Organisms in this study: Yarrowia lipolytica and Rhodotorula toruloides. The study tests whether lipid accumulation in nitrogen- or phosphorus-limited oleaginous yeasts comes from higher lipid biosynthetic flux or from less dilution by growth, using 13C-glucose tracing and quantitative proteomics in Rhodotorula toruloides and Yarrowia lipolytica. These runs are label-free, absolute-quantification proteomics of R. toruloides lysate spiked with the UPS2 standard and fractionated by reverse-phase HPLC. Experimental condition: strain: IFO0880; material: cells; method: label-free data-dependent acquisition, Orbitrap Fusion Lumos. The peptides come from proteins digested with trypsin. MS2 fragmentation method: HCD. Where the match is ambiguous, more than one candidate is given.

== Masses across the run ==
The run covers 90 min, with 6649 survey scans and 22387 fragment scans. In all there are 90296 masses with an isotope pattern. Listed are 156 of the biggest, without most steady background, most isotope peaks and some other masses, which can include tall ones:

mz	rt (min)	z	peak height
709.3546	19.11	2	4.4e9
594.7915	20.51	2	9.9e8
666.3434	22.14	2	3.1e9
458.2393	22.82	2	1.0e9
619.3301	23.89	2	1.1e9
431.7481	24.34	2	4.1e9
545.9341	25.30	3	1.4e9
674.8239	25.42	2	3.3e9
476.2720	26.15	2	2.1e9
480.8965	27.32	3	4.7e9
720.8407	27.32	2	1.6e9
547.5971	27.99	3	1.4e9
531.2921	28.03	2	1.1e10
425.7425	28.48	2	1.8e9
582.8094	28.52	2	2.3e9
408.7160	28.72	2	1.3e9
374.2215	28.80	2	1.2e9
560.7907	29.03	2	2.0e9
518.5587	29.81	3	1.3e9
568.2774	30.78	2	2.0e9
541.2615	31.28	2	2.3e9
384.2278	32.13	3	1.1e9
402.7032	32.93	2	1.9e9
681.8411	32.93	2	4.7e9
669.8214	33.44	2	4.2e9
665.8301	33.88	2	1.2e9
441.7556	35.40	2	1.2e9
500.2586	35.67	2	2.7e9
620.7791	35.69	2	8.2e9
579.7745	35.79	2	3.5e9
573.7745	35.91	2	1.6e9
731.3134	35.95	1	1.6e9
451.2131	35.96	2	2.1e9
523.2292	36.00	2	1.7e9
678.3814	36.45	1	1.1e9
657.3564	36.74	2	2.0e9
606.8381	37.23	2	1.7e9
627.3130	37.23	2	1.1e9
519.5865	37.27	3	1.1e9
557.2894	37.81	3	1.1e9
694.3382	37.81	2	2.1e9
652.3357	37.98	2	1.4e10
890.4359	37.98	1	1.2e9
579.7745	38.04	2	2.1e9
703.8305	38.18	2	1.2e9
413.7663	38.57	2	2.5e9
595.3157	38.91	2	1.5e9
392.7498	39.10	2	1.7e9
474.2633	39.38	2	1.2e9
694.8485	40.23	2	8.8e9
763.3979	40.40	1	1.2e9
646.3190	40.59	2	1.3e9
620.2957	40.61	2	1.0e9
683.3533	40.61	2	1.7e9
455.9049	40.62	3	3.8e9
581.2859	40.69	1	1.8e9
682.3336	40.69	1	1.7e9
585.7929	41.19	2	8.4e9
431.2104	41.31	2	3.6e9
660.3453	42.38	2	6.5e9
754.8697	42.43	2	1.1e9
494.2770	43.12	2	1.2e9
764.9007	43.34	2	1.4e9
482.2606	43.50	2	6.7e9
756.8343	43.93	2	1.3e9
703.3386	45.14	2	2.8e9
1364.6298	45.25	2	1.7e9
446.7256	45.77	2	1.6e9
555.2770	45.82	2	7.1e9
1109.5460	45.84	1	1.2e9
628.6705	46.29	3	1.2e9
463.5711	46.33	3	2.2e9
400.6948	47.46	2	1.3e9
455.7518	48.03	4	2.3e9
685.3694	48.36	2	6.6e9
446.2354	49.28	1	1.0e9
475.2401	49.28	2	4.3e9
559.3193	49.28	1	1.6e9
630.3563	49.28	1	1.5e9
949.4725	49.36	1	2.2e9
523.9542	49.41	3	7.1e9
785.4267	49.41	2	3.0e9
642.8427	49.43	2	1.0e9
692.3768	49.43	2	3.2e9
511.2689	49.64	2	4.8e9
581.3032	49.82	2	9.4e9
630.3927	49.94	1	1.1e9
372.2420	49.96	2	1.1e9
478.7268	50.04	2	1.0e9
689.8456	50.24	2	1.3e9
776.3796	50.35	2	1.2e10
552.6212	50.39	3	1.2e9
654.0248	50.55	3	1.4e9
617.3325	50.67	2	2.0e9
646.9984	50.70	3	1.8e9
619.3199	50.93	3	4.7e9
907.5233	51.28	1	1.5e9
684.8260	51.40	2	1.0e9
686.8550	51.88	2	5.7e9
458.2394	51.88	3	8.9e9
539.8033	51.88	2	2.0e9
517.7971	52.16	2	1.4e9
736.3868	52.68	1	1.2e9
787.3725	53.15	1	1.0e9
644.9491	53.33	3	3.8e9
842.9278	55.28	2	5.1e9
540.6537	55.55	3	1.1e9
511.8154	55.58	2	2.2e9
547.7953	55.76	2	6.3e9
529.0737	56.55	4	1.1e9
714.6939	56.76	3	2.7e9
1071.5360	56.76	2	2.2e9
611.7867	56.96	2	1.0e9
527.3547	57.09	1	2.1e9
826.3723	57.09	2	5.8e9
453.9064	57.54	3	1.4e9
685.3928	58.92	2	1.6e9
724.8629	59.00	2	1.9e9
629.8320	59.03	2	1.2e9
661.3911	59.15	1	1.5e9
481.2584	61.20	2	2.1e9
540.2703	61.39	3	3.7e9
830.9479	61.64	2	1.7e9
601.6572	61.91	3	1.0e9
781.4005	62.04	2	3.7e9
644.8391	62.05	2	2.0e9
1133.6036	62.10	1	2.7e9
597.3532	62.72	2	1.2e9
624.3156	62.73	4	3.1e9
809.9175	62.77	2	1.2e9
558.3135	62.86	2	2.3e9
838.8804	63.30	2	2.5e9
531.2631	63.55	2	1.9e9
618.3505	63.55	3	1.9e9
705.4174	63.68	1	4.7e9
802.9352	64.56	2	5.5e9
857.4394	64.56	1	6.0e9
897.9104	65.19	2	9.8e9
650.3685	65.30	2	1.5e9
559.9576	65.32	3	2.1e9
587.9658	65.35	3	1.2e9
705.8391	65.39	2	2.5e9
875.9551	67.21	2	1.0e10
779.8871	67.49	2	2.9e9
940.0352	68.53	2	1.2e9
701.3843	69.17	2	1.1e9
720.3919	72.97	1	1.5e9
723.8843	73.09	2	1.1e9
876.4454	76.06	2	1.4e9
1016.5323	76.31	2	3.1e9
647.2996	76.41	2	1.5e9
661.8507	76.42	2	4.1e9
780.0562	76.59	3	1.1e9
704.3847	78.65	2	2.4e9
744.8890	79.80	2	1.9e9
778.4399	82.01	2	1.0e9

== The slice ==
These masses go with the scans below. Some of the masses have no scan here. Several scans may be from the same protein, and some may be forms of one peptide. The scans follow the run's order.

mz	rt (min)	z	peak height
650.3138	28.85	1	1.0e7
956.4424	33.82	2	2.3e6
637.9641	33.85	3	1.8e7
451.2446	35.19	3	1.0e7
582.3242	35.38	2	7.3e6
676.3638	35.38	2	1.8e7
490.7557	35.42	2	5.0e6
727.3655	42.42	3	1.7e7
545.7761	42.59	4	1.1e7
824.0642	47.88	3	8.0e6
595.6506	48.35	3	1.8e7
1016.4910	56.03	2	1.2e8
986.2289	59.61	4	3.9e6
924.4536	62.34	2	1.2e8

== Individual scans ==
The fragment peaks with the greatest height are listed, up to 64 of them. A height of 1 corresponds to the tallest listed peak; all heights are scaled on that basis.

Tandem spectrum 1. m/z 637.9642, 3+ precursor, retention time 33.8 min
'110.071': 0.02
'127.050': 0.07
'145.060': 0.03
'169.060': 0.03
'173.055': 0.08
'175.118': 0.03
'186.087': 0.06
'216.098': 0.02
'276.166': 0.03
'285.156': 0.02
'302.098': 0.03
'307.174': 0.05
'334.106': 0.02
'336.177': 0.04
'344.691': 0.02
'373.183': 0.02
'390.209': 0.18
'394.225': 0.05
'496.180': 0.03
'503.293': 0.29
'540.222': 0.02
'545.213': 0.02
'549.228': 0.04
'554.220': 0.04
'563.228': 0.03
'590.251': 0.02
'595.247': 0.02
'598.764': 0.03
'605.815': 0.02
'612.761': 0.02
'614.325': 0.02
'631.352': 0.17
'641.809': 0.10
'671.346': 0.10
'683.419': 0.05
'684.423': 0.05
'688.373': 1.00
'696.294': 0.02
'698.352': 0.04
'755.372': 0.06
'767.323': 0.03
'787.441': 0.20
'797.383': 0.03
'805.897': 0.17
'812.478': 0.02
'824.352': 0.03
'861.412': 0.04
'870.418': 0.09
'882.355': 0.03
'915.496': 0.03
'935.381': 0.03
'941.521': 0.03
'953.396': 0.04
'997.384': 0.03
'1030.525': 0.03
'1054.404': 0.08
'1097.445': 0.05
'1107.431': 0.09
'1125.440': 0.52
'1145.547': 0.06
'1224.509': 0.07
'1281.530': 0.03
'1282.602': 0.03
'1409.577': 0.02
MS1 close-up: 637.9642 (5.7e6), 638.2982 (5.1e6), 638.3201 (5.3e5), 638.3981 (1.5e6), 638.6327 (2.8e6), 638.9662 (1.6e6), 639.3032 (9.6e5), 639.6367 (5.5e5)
Identified fragments: y1 = 175.118, y2 = 276.166, y3 = 390.209, y4 = 503.293, y5 = 631.352, y6 = 688.373, y6^2+ = 344.691, y7 = 787.441, y7^2+ = 394.225, y9 = 915.496, y10 = 1030.525, y11 = 1145.547, y12 = 1282.602, y12^2+ = 641.809, y13^2+ = 698.352, y14^2+ = 755.372, y15^2+ = 805.897, y16^2+ = 870.418, b2 = 173.055, b3 = 302.098, b8 = 882.355, b9 = 997.384, b10 = 1054.404, b11 = 1125.440, b11^2+ = 563.228, b12 = 1224.509, b12^2+ = 612.761, b13 = 1281.530, y3-NH3 = 373.183, y5-NH3 = 614.325, y5-H2O^2+ = 307.174, y6-NH3 = 671.346, y6-NH3^2+ = 336.177, y15-NH3^2+ = 797.383, y16-H2O^2+ = 861.412, b11-H2O = 1107.431, b11-H2O^2+ = 554.220, b14-H2O^2+ = 696.294, a2 = 145.060, a11 = 1097.445, int. GQ = 186.087, int. TN = 216.098, int. VGQ = 285.156, H immonium = 110.071
Peptide call: GDETNIHDDGAVGQINTR
ID confidence: 99%
From: Serine/threonine-protein kinase TOR (FGENESH: predicted gene_2.130, A0A0K3C9A5)

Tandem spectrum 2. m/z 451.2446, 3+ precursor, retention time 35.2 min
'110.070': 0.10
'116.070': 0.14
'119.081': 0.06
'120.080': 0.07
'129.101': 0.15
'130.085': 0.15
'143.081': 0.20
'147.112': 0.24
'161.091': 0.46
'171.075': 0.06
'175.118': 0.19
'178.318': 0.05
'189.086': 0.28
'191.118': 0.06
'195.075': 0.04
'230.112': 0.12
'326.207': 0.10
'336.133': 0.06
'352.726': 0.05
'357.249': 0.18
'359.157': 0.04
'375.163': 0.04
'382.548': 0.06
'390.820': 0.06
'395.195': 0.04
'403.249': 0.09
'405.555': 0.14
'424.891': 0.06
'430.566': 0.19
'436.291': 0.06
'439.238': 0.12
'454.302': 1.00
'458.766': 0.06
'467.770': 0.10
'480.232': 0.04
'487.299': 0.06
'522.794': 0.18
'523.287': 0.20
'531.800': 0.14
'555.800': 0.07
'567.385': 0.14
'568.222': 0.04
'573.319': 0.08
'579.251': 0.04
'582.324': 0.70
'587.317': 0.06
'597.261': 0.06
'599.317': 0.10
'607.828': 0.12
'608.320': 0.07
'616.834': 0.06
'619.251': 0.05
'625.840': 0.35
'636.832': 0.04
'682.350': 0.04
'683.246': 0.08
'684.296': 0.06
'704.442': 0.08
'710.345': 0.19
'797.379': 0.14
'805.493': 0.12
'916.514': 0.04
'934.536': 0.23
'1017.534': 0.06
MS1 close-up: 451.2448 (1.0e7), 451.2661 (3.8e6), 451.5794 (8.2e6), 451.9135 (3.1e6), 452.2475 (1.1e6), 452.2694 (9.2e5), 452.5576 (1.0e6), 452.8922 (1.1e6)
Identified fragments: y1 = 147.112, y3 = 357.249, y4 = 454.302, y5 = 567.385, y6 = 704.442, y6^2+ = 352.726, y7 = 805.493, y7^2+ = 403.249, y8 = 934.536, y8^2+ = 467.770, y9^2+ = 531.800, y10^2+ = 582.324, y11^2+ = 625.840, b2 = 189.086, y1-H2O = 129.101, y1-NH3 = 130.085, y4-H2O = 436.291, y8-H2O^2+ = 458.766, y9-H2O^2+ = 522.794, y9-NH3^2+ = 523.287, y10-H2O^2+ = 573.319, y11-H2O^2+ = 616.834, b2-H2O = 171.075, a2 = 161.091, int. TQ = 230.112, int. TQE = 359.157, H immonium = 110.070
Peptide call: TSTQETHLPPLK
ID confidence: 99%
From: Proteophosphoglycan ppg4 (FGENESH: predicted gene_5.406, A0A0K3CEM5)

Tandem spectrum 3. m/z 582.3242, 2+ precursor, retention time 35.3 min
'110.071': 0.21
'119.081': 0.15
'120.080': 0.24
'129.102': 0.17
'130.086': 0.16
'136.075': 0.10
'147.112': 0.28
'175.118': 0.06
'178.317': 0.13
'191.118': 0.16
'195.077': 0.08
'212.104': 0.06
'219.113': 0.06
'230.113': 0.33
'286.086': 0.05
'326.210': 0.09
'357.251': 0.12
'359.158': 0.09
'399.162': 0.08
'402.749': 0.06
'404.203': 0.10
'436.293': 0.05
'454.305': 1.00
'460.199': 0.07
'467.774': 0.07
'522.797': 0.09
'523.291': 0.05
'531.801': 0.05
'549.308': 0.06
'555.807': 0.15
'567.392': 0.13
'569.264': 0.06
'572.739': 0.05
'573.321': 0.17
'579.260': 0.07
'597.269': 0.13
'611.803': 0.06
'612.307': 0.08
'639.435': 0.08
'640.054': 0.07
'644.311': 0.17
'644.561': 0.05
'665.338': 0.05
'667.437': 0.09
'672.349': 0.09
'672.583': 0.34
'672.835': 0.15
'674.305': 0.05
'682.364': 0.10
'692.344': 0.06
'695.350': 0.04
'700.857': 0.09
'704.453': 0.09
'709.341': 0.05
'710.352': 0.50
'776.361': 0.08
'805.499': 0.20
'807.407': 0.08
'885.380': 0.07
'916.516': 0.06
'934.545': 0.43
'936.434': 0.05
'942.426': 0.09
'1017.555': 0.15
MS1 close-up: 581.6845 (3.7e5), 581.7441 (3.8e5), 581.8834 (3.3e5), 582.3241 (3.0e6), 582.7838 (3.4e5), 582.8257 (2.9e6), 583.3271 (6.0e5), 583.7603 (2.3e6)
Relative to scan 2, this peptide measures about 188.08 Da lighter. Shared peaks include that scan's y3, y4, y5, y6, y7, y8, y8^2+ and y9^2+.
Identified fragments: y1 = 147.112, y3 = 357.251, y4 = 454.305, y5 = 567.392, y6 = 704.453, y7 = 805.499, y8 = 934.545, y8^2+ = 467.774, y9^2+ = 531.801, b2 = 230.113, b3 = 359.158, b4 = 460.199, b5 = 597.269, b6 = 710.352, b7 = 807.407, b7^2+ = 404.203, b9 = 1017.555, y1-H2O = 129.102, y1-NH3 = 130.086, y4-H2O = 436.293, y8-H2O = 916.516, y9-H2O^2+ = 522.797, y9-NH3^2+ = 523.291, b2-H2O = 212.104, b5-H2O = 579.260, b6-H2O = 692.344, parent-H2O^2+ = 573.321, H immonium = 110.071
Peptide call: TQETHLPPLK
ID confidence: 99%
From: Proteophosphoglycan ppg4 (FGENESH: predicted gene_5.406, A0A0K3CEM5)

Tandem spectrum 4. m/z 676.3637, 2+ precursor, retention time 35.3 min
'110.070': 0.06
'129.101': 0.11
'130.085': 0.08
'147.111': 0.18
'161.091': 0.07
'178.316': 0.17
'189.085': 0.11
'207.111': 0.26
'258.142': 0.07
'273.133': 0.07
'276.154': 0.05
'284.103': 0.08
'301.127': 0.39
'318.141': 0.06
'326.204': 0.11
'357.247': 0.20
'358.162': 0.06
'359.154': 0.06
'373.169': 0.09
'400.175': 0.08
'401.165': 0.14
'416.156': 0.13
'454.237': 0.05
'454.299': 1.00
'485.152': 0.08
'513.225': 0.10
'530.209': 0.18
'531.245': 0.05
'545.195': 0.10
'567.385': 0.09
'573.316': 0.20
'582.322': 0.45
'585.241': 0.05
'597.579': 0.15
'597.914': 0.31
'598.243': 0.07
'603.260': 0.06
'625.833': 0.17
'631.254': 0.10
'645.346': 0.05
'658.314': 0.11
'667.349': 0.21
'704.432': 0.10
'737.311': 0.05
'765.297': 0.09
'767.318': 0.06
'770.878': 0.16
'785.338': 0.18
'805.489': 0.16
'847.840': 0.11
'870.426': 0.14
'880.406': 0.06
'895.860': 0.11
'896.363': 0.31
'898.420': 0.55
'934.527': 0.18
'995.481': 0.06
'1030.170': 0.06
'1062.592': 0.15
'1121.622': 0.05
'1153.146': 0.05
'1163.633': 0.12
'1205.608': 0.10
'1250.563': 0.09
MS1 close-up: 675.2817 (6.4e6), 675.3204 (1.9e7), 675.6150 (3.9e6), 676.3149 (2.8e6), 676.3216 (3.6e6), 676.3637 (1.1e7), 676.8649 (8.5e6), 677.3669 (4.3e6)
The same neutral mass as scan 2, at another charge and at about the same time. The peaks in common include that scan's y3, y4, y5, y6, y7, y8, y10^2+ and y11^2+.
Identified fragments: y1 = 147.111, y3 = 357.247, y4 = 454.299, y5 = 567.385, y6 = 704.432, y7 = 805.489, y8 = 934.527, y9 = 1062.592, y10 = 1163.633, y10^2+ = 582.322, y11^2+ = 625.833, b2 = 189.085, b7 = 785.338, b8 = 898.420, b9 = 995.481, b11 = 1205.608, y1-H2O = 129.101, y1-NH3 = 130.085, y10-H2O^2+ = 573.316, b4-H2O = 400.175, b4-NH3 = 401.165, b5-NH3 = 530.209, b6-NH3 = 631.254, b7-H2O = 767.318, b8-H2O = 880.406, a2 = 161.091, a8 = 870.426, parent-H2O^2+ = 667.349, int. TQE = 359.154, H immonium = 110.070
Peptide call: TSTQETHLPPLK
ID confidence: 99%
From: Proteophosphoglycan ppg4 (FGENESH: predicted gene_5.406, A0A0K3CEM5)

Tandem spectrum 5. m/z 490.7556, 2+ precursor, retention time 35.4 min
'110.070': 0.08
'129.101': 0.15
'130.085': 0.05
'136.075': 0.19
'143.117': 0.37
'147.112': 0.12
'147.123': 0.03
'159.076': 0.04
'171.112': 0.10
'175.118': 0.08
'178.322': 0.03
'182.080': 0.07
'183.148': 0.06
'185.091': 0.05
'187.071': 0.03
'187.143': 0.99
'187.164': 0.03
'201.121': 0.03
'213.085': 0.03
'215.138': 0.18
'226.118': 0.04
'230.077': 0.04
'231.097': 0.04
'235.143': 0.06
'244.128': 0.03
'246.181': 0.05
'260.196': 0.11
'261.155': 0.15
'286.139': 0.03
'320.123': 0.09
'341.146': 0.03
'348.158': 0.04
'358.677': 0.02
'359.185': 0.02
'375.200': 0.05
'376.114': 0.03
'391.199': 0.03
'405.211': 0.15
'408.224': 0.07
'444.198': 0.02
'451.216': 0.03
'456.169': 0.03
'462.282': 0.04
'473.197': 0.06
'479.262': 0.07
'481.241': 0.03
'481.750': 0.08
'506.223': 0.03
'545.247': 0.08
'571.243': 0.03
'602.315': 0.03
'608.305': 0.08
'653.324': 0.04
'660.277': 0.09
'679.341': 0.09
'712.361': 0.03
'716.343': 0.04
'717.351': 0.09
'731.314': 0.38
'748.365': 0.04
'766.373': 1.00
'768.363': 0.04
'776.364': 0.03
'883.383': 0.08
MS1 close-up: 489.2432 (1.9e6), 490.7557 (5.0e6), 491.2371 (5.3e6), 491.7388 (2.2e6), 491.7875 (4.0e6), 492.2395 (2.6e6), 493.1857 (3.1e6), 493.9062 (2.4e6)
Identified fragments: y1 = 147.112, y2 = 261.155, y3 = 408.224, y4 = 479.262, y5 = 608.305, y6 = 679.341, y7 = 766.373, b2 = 215.138, y1-H2O = 129.101, y1-NH3 = 130.085, y2-NH3 = 244.128, y3-NH3 = 391.199, y7-H2O = 748.365, a2 = 187.143, parent-H2O^2+ = 481.750, int. SA = 159.076, int. LS = 201.121, int. EAF = 348.158
Peptide call: TLSAEAFNK
ID confidence: 99%
From: Serine/threonine-protein kinase TOR (FGENESH: predicted gene_2.130, A0A0K3C9A5)

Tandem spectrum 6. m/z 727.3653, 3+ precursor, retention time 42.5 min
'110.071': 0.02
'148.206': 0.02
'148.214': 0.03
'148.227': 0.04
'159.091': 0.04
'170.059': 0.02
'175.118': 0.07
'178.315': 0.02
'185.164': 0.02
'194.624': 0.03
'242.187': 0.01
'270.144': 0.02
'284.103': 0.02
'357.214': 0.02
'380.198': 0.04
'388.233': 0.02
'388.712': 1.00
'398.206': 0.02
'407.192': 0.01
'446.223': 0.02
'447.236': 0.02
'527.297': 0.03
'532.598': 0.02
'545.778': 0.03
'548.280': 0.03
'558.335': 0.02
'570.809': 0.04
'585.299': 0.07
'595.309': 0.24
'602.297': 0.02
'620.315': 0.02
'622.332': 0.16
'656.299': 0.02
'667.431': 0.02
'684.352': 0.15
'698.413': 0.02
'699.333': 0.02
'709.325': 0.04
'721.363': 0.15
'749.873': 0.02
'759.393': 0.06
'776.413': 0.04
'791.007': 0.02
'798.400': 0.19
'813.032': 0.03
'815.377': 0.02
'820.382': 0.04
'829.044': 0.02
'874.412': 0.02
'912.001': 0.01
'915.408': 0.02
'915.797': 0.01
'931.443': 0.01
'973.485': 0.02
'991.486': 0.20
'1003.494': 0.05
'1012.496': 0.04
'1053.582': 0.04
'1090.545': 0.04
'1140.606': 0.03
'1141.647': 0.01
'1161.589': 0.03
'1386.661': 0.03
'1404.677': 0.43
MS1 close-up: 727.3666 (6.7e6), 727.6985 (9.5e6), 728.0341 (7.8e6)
Identified fragments: y1 = 175.118, y6 = 776.413, y6^2+ = 388.712, y7^2+ = 446.223, y10^2+ = 595.309, y13^2+ = 749.873, y14^2+ = 798.400, y16^3+ = 622.332, y18^3+ = 684.352, b5 = 585.299, b9 = 991.486, b10 = 1090.545, b10^2+ = 545.778, b11 = 1161.589, b13 = 1404.677, b18^2+ = 1003.494, y6-NH3 = 759.393, y6-NH3^2+ = 380.198, y7-NH3 = 874.412, b9-H2O = 973.485, b13-H2O = 1386.661, parent-H2O^3+ = 721.363, int. PPPD = 407.192
Peptide call: EGELRPPPDVAQDPNSFRR
ID confidence: 90%
From: CID domain-containing protein (AAT19DRAFT_16246, A0A2T0A661)

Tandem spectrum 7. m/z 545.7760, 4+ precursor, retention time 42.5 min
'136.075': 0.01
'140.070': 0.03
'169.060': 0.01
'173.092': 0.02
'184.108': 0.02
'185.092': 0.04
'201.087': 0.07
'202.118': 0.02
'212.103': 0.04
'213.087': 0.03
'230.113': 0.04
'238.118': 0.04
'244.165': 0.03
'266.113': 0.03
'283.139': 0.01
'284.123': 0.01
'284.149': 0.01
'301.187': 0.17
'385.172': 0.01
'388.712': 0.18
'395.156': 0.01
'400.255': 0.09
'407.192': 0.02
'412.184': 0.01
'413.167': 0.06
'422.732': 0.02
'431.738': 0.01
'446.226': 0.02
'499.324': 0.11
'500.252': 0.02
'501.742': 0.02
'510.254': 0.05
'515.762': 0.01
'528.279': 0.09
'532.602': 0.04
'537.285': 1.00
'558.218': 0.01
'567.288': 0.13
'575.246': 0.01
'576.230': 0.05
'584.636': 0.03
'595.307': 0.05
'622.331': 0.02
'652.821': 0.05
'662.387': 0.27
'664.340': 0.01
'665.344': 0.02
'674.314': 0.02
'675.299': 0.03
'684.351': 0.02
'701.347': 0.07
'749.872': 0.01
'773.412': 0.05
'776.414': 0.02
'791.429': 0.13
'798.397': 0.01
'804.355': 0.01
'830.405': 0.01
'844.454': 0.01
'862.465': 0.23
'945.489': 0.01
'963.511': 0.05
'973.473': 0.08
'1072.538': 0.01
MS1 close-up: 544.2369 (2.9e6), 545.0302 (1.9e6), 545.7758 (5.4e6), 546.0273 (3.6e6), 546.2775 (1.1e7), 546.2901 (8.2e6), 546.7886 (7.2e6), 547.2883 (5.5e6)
Same neutral mass as scan 6, at another charge and at about the same time. Shared peaks include scan 6's y6, y6^2+, y7^2+, y10^2+, y13^2+, y14^2+, y16^3+ and y18^3+.
Identified fragments: y6 = 776.414, y6^2+ = 388.712, y7^2+ = 446.226, y8^2+ = 510.254, y10^2+ = 595.307, y11^2+ = 652.821, y12^2+ = 701.347, y13^2+ = 749.872, y13^3+ = 500.252, y14^2+ = 798.397, y14^3+ = 532.602, y15^3+ = 584.636, y16^3+ = 622.331, y17^3+ = 665.344, y18^3+ = 684.351, y8-NH3^2+ = 501.742, b2-H2O = 169.060, b5-H2O = 567.288, b5-H2O^2+ = 284.149, b6-H2O = 664.340, b9-H2O = 973.473, b10-H2O = 1072.538, int. PPPD = 407.192, int. AQDP = 412.184
Peptide call: EGELRPPPDVAQDPNSFRR
ID confidence: 99%
From: CID domain-containing protein (AAT19DRAFT_16246, A0A2T0A661)

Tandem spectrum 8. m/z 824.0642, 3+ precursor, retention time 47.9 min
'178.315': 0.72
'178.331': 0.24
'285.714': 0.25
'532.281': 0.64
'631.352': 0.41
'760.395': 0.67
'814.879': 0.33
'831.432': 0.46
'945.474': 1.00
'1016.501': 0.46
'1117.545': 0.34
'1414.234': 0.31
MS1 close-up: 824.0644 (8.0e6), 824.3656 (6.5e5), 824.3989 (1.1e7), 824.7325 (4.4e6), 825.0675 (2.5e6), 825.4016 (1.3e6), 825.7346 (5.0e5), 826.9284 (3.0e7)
Identified fragments: y5 = 532.281, y6 = 631.352, y7 = 760.395, y8 = 831.432, y9 = 945.474, y10 = 1016.501
Peptide call: LSTDLGIHSDGEQTANAEVVNSGR
ID confidence: 90%
From: Serine/threonine-protein kinase TOR (FGENESH: predicted gene_2.130, A0A0K3C9A5)

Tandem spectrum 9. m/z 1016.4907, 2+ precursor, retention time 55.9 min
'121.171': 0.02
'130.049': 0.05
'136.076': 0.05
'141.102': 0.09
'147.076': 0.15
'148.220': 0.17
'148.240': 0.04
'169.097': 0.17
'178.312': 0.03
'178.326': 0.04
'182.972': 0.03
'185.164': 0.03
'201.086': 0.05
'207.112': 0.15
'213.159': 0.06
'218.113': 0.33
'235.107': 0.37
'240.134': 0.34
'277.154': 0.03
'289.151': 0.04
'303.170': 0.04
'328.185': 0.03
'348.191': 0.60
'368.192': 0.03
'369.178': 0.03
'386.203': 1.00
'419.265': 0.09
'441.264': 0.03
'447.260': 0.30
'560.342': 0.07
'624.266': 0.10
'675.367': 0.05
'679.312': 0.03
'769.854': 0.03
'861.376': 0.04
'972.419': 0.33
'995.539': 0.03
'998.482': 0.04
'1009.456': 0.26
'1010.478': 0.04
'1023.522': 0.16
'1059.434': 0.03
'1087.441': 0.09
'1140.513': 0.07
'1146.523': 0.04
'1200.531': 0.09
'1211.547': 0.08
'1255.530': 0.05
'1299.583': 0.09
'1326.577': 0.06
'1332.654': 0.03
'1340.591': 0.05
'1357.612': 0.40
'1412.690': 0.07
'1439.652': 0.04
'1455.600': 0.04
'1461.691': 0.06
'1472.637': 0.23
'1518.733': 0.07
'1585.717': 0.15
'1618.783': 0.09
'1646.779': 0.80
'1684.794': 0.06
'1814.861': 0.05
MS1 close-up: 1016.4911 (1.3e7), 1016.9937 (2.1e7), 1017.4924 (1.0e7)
Identified fragments: y1 = 147.076, y2 = 218.113, y3 = 289.151, y4 = 386.203, y10 = 1009.456, y11 = 1146.523, y13 = 1357.612, y13^2+ = 679.312, y14 = 1472.637, y15 = 1585.717, y16 = 1684.794, b2 = 235.107, b3 = 348.191, b4 = 447.260, b5 = 560.342, b6 = 675.367, b9 = 1023.522, b12 = 1332.654, b13 = 1461.691, b14 = 1518.733, b15 = 1646.779, b17 = 1814.861, y1-NH3 = 130.049, y2-NH3 = 201.086, y4-H2O = 368.192, y4-NH3 = 369.178, y13-NH3 = 1340.591, y14-NH3 = 1455.600, a2 = 207.112, a4 = 419.265, a15 = 1618.783, int. PA-CO = 141.102, int. PA = 169.097, int. IV-CO = 185.164, int. IV = 213.159, int. PAA = 240.134, int. YI = 277.154, int. VID = 328.185, Y immonium = 136.076
Peptide call: AYIVIDPNHPPDEGQPAAQ
ID confidence: 99%
From: Proteophosphoglycan ppg4 (FGENESH: predicted gene_5.406, A0A0K3CEM5)

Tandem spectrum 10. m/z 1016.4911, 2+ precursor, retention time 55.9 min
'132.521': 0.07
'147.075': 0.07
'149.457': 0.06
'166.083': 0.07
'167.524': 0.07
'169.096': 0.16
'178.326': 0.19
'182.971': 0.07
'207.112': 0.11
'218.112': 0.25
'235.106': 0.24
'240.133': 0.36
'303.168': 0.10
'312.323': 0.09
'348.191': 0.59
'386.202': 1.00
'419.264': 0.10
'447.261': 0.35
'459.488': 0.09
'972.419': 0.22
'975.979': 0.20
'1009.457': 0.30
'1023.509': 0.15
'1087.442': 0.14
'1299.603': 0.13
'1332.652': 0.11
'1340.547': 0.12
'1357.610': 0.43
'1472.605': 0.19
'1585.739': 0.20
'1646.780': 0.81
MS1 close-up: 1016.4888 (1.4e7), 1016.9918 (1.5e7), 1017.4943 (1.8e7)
The same precursor as scan 9 and at about the same time. Shared peaks include that scan's b12, b15, y1, y2, y4, y10, y13 and y15.
Identified fragments: y1 = 147.075, y2 = 218.112, y4 = 386.202, y10 = 1009.457, y13 = 1357.610, y15 = 1585.739, b2 = 235.106, b3 = 348.191, b4 = 447.261, b9 = 1023.509, b12 = 1332.652, b15 = 1646.780, a2 = 207.112, a4 = 419.264, int. PA = 169.096, int. PAA = 240.133
Peptide call: AYIVIDPNHPPDEGQPAAQ
ID confidence: 99%
From: Proteophosphoglycan ppg4 (FGENESH: predicted gene_5.406, A0A0K3CEM5)

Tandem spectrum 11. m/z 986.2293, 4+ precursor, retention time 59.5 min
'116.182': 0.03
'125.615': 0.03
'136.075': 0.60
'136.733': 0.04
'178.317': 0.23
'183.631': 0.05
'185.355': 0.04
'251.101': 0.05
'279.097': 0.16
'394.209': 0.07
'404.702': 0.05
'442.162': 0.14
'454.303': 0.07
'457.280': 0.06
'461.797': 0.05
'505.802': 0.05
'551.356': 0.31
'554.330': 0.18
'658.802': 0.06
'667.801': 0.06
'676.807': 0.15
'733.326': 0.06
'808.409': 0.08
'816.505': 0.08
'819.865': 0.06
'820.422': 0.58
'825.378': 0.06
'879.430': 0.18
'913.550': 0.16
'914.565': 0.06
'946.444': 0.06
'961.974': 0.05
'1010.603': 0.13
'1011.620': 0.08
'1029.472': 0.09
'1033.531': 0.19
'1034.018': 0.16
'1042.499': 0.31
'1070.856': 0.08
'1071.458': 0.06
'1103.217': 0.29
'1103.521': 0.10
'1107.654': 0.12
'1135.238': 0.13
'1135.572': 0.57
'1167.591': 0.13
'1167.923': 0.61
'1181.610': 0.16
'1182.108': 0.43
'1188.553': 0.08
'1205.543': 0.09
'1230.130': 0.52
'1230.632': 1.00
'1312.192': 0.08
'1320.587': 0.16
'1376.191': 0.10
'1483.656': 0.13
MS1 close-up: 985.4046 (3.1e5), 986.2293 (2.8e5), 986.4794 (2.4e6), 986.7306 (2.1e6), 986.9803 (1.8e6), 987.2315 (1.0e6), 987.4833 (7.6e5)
Identified fragments: y4 = 454.303, y5 = 551.356, y8 = 816.505, y9 = 913.550, y9^2+ = 457.280, y10 = 1010.603, y10^2+ = 505.802, y11 = 1107.654, y11^2+ = 554.330, y19^2+ = 1033.531, y22^2+ = 1181.610, y23^2+ = 1230.130, y23^3+ = 820.422, y32^3+ = 1135.238, y33^3+ = 1167.591, b2 = 279.097, b3 = 442.162, b6 = 733.326, b9 = 1029.472, b12 = 1320.587, b13 = 1483.656, a2 = 251.101, int. PPQA = 394.209, Y immonium = 136.075, y22^2+ isotope = 1182.108, y23^2+ isotope = 1230.632
Peptide call: YDYPPPPQAYGAYPPAQPSYHHYSSPPPPPAPPPLK
ID confidence: 90%
From: CID domain-containing protein (AAT19DRAFT_16246, A0A2T0A661)

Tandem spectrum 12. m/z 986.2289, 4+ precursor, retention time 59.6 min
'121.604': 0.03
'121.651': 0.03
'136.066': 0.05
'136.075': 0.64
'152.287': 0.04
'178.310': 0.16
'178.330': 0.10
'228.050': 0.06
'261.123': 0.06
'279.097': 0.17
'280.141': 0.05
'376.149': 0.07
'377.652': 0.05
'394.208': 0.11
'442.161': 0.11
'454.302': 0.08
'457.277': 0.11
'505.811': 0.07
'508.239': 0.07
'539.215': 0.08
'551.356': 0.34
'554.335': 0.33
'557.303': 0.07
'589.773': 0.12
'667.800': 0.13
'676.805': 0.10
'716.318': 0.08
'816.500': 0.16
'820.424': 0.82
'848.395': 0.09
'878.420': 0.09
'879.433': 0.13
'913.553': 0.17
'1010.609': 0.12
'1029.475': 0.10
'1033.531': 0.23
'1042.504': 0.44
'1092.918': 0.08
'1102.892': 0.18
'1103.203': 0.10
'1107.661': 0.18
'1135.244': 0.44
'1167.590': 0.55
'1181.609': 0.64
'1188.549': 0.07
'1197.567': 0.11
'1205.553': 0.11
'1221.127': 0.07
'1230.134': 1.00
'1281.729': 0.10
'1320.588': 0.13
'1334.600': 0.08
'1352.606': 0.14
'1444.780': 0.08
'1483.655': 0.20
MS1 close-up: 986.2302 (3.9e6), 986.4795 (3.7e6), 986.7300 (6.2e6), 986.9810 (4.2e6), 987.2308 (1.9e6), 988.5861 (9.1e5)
Same precursor as scan 11 and at about the same time. Shared peaks include scan 11's y11, y11^2+, y19^2+, y22^2+, y23^2+, y23^3+, y32^3+ and y33^3+.
Identified fragments: y4 = 454.302, y5 = 551.356, y8 = 816.500, y9 = 913.553, y9^2+ = 457.277, y10 = 1010.609, y10^2+ = 505.811, y11 = 1107.661, y11^2+ = 554.335, y13 = 1281.729, y14 = 1444.780, y19^2+ = 1033.531, y22^2+ = 1181.609, y23^2+ = 1230.134, y23^3+ = 820.424, y31^3+ = 1102.892, y32^3+ = 1135.244, y33^3+ = 1167.590, b2 = 279.097, b3 = 442.161, b4 = 539.215, b9 = 1029.475, b12 = 1320.588, b13 = 1483.655, y23-H2O^2+ = 1221.127, int. YP = 261.123, int. DYP = 376.149, int. PPQA = 394.208, Y immonium = 136.075
Peptide call: YDYPPPPQAYGAYPPAQPSYHHYSSPPPPPAPPPLK
ID confidence: 90%
From: CID domain-containing protein (AAT19DRAFT_16246, A0A2T0A661)

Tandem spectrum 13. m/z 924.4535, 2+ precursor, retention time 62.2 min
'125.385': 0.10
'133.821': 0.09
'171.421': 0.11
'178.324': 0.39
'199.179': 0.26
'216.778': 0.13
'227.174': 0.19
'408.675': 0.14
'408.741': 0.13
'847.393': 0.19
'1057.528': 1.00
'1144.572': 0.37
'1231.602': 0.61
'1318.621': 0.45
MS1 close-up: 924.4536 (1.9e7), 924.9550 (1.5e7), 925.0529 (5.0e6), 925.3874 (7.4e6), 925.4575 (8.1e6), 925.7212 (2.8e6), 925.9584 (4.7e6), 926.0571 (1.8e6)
Identified fragments: y7 = 847.393, y9 = 1057.528, y10 = 1144.572, y11 = 1231.602, y12 = 1318.621, b2 = 227.174, a2 = 199.179
Peptide call: LLDSTSSSPLSWQDSPK
ID confidence: 90%
From: Proteophosphoglycan ppg4 (FGENESH: predicted gene_5.406, A0A0K3CEM5)

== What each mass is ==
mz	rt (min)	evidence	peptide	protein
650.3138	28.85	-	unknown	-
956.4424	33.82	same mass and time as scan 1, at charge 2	GDETNIHDDGAVGQINTR	Serine/threonine-protein kinase TOR (A0A0K3C9A5)
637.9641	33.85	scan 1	GDETNIHDDGAVGQINTR	Serine/threonine-protein kinase TOR (A0A0K3C9A5)
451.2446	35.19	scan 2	TSTQETHLPPLK	Proteophosphoglycan ppg4 (A0A0K3CEM5)
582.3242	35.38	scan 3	TQETHLPPLK	Proteophosphoglycan ppg4 (A0A0K3CEM5)
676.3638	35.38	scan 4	TSTQETHLPPLK	Proteophosphoglycan ppg4 (A0A0K3CEM5)
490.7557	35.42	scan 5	TLSAEAFNK	Serine/threonine-protein kinase TOR (A0A0K3C9A5)
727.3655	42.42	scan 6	EGELRPPPDVAQDPNSFRR	CID domain-containing protein (A0A2T0A661)
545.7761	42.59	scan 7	EGELRPPPDVAQDPNSFRR	CID domain-containing protein (A0A2T0A661)
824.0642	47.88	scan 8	LSTDLGIHSDGEQTANAEVVNSGR	Serine/threonine-protein kinase TOR (A0A0K3C9A5)
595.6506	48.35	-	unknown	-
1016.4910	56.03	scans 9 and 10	AYIVIDPNHPPDEGQPAAQ	Proteophosphoglycan ppg4 (A0A0K3CEM5)
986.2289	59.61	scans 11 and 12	YDYPPPPQAYGAYPPAQPSYHHYSSPPPPPAPPPLK	CID domain-containing protein (A0A2T0A661)
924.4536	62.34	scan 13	LLDSTSSSPLSWQDSPK	Proteophosphoglycan ppg4 (A0A0K3CEM5)

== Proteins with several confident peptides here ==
- Scans 1, 5 and 8: 3 peptides of Serine/threonine-protein kinase TOR (FGENESH: predicted gene_2.130, A0A0K3C9A5). These scans cover residues 52-60, 1609-1632 and 2294-2311 of its 2364 residues.
- Scans 2, 3, 4, 9, 10 and 13: 4 peptides of Proteophosphoglycan ppg4 (FGENESH: predicted gene_5.406, A0A0K3CEM5). These scans cover residues 263-279, 285-296 and 712-730 of its 730 residues.
- Scans 6, 7, 11 and 12: 2 peptides of CID domain-containing protein (AAT19DRAFT_16246, A0A2T0A661). These scans cover residues 91-145 of its 784 residues.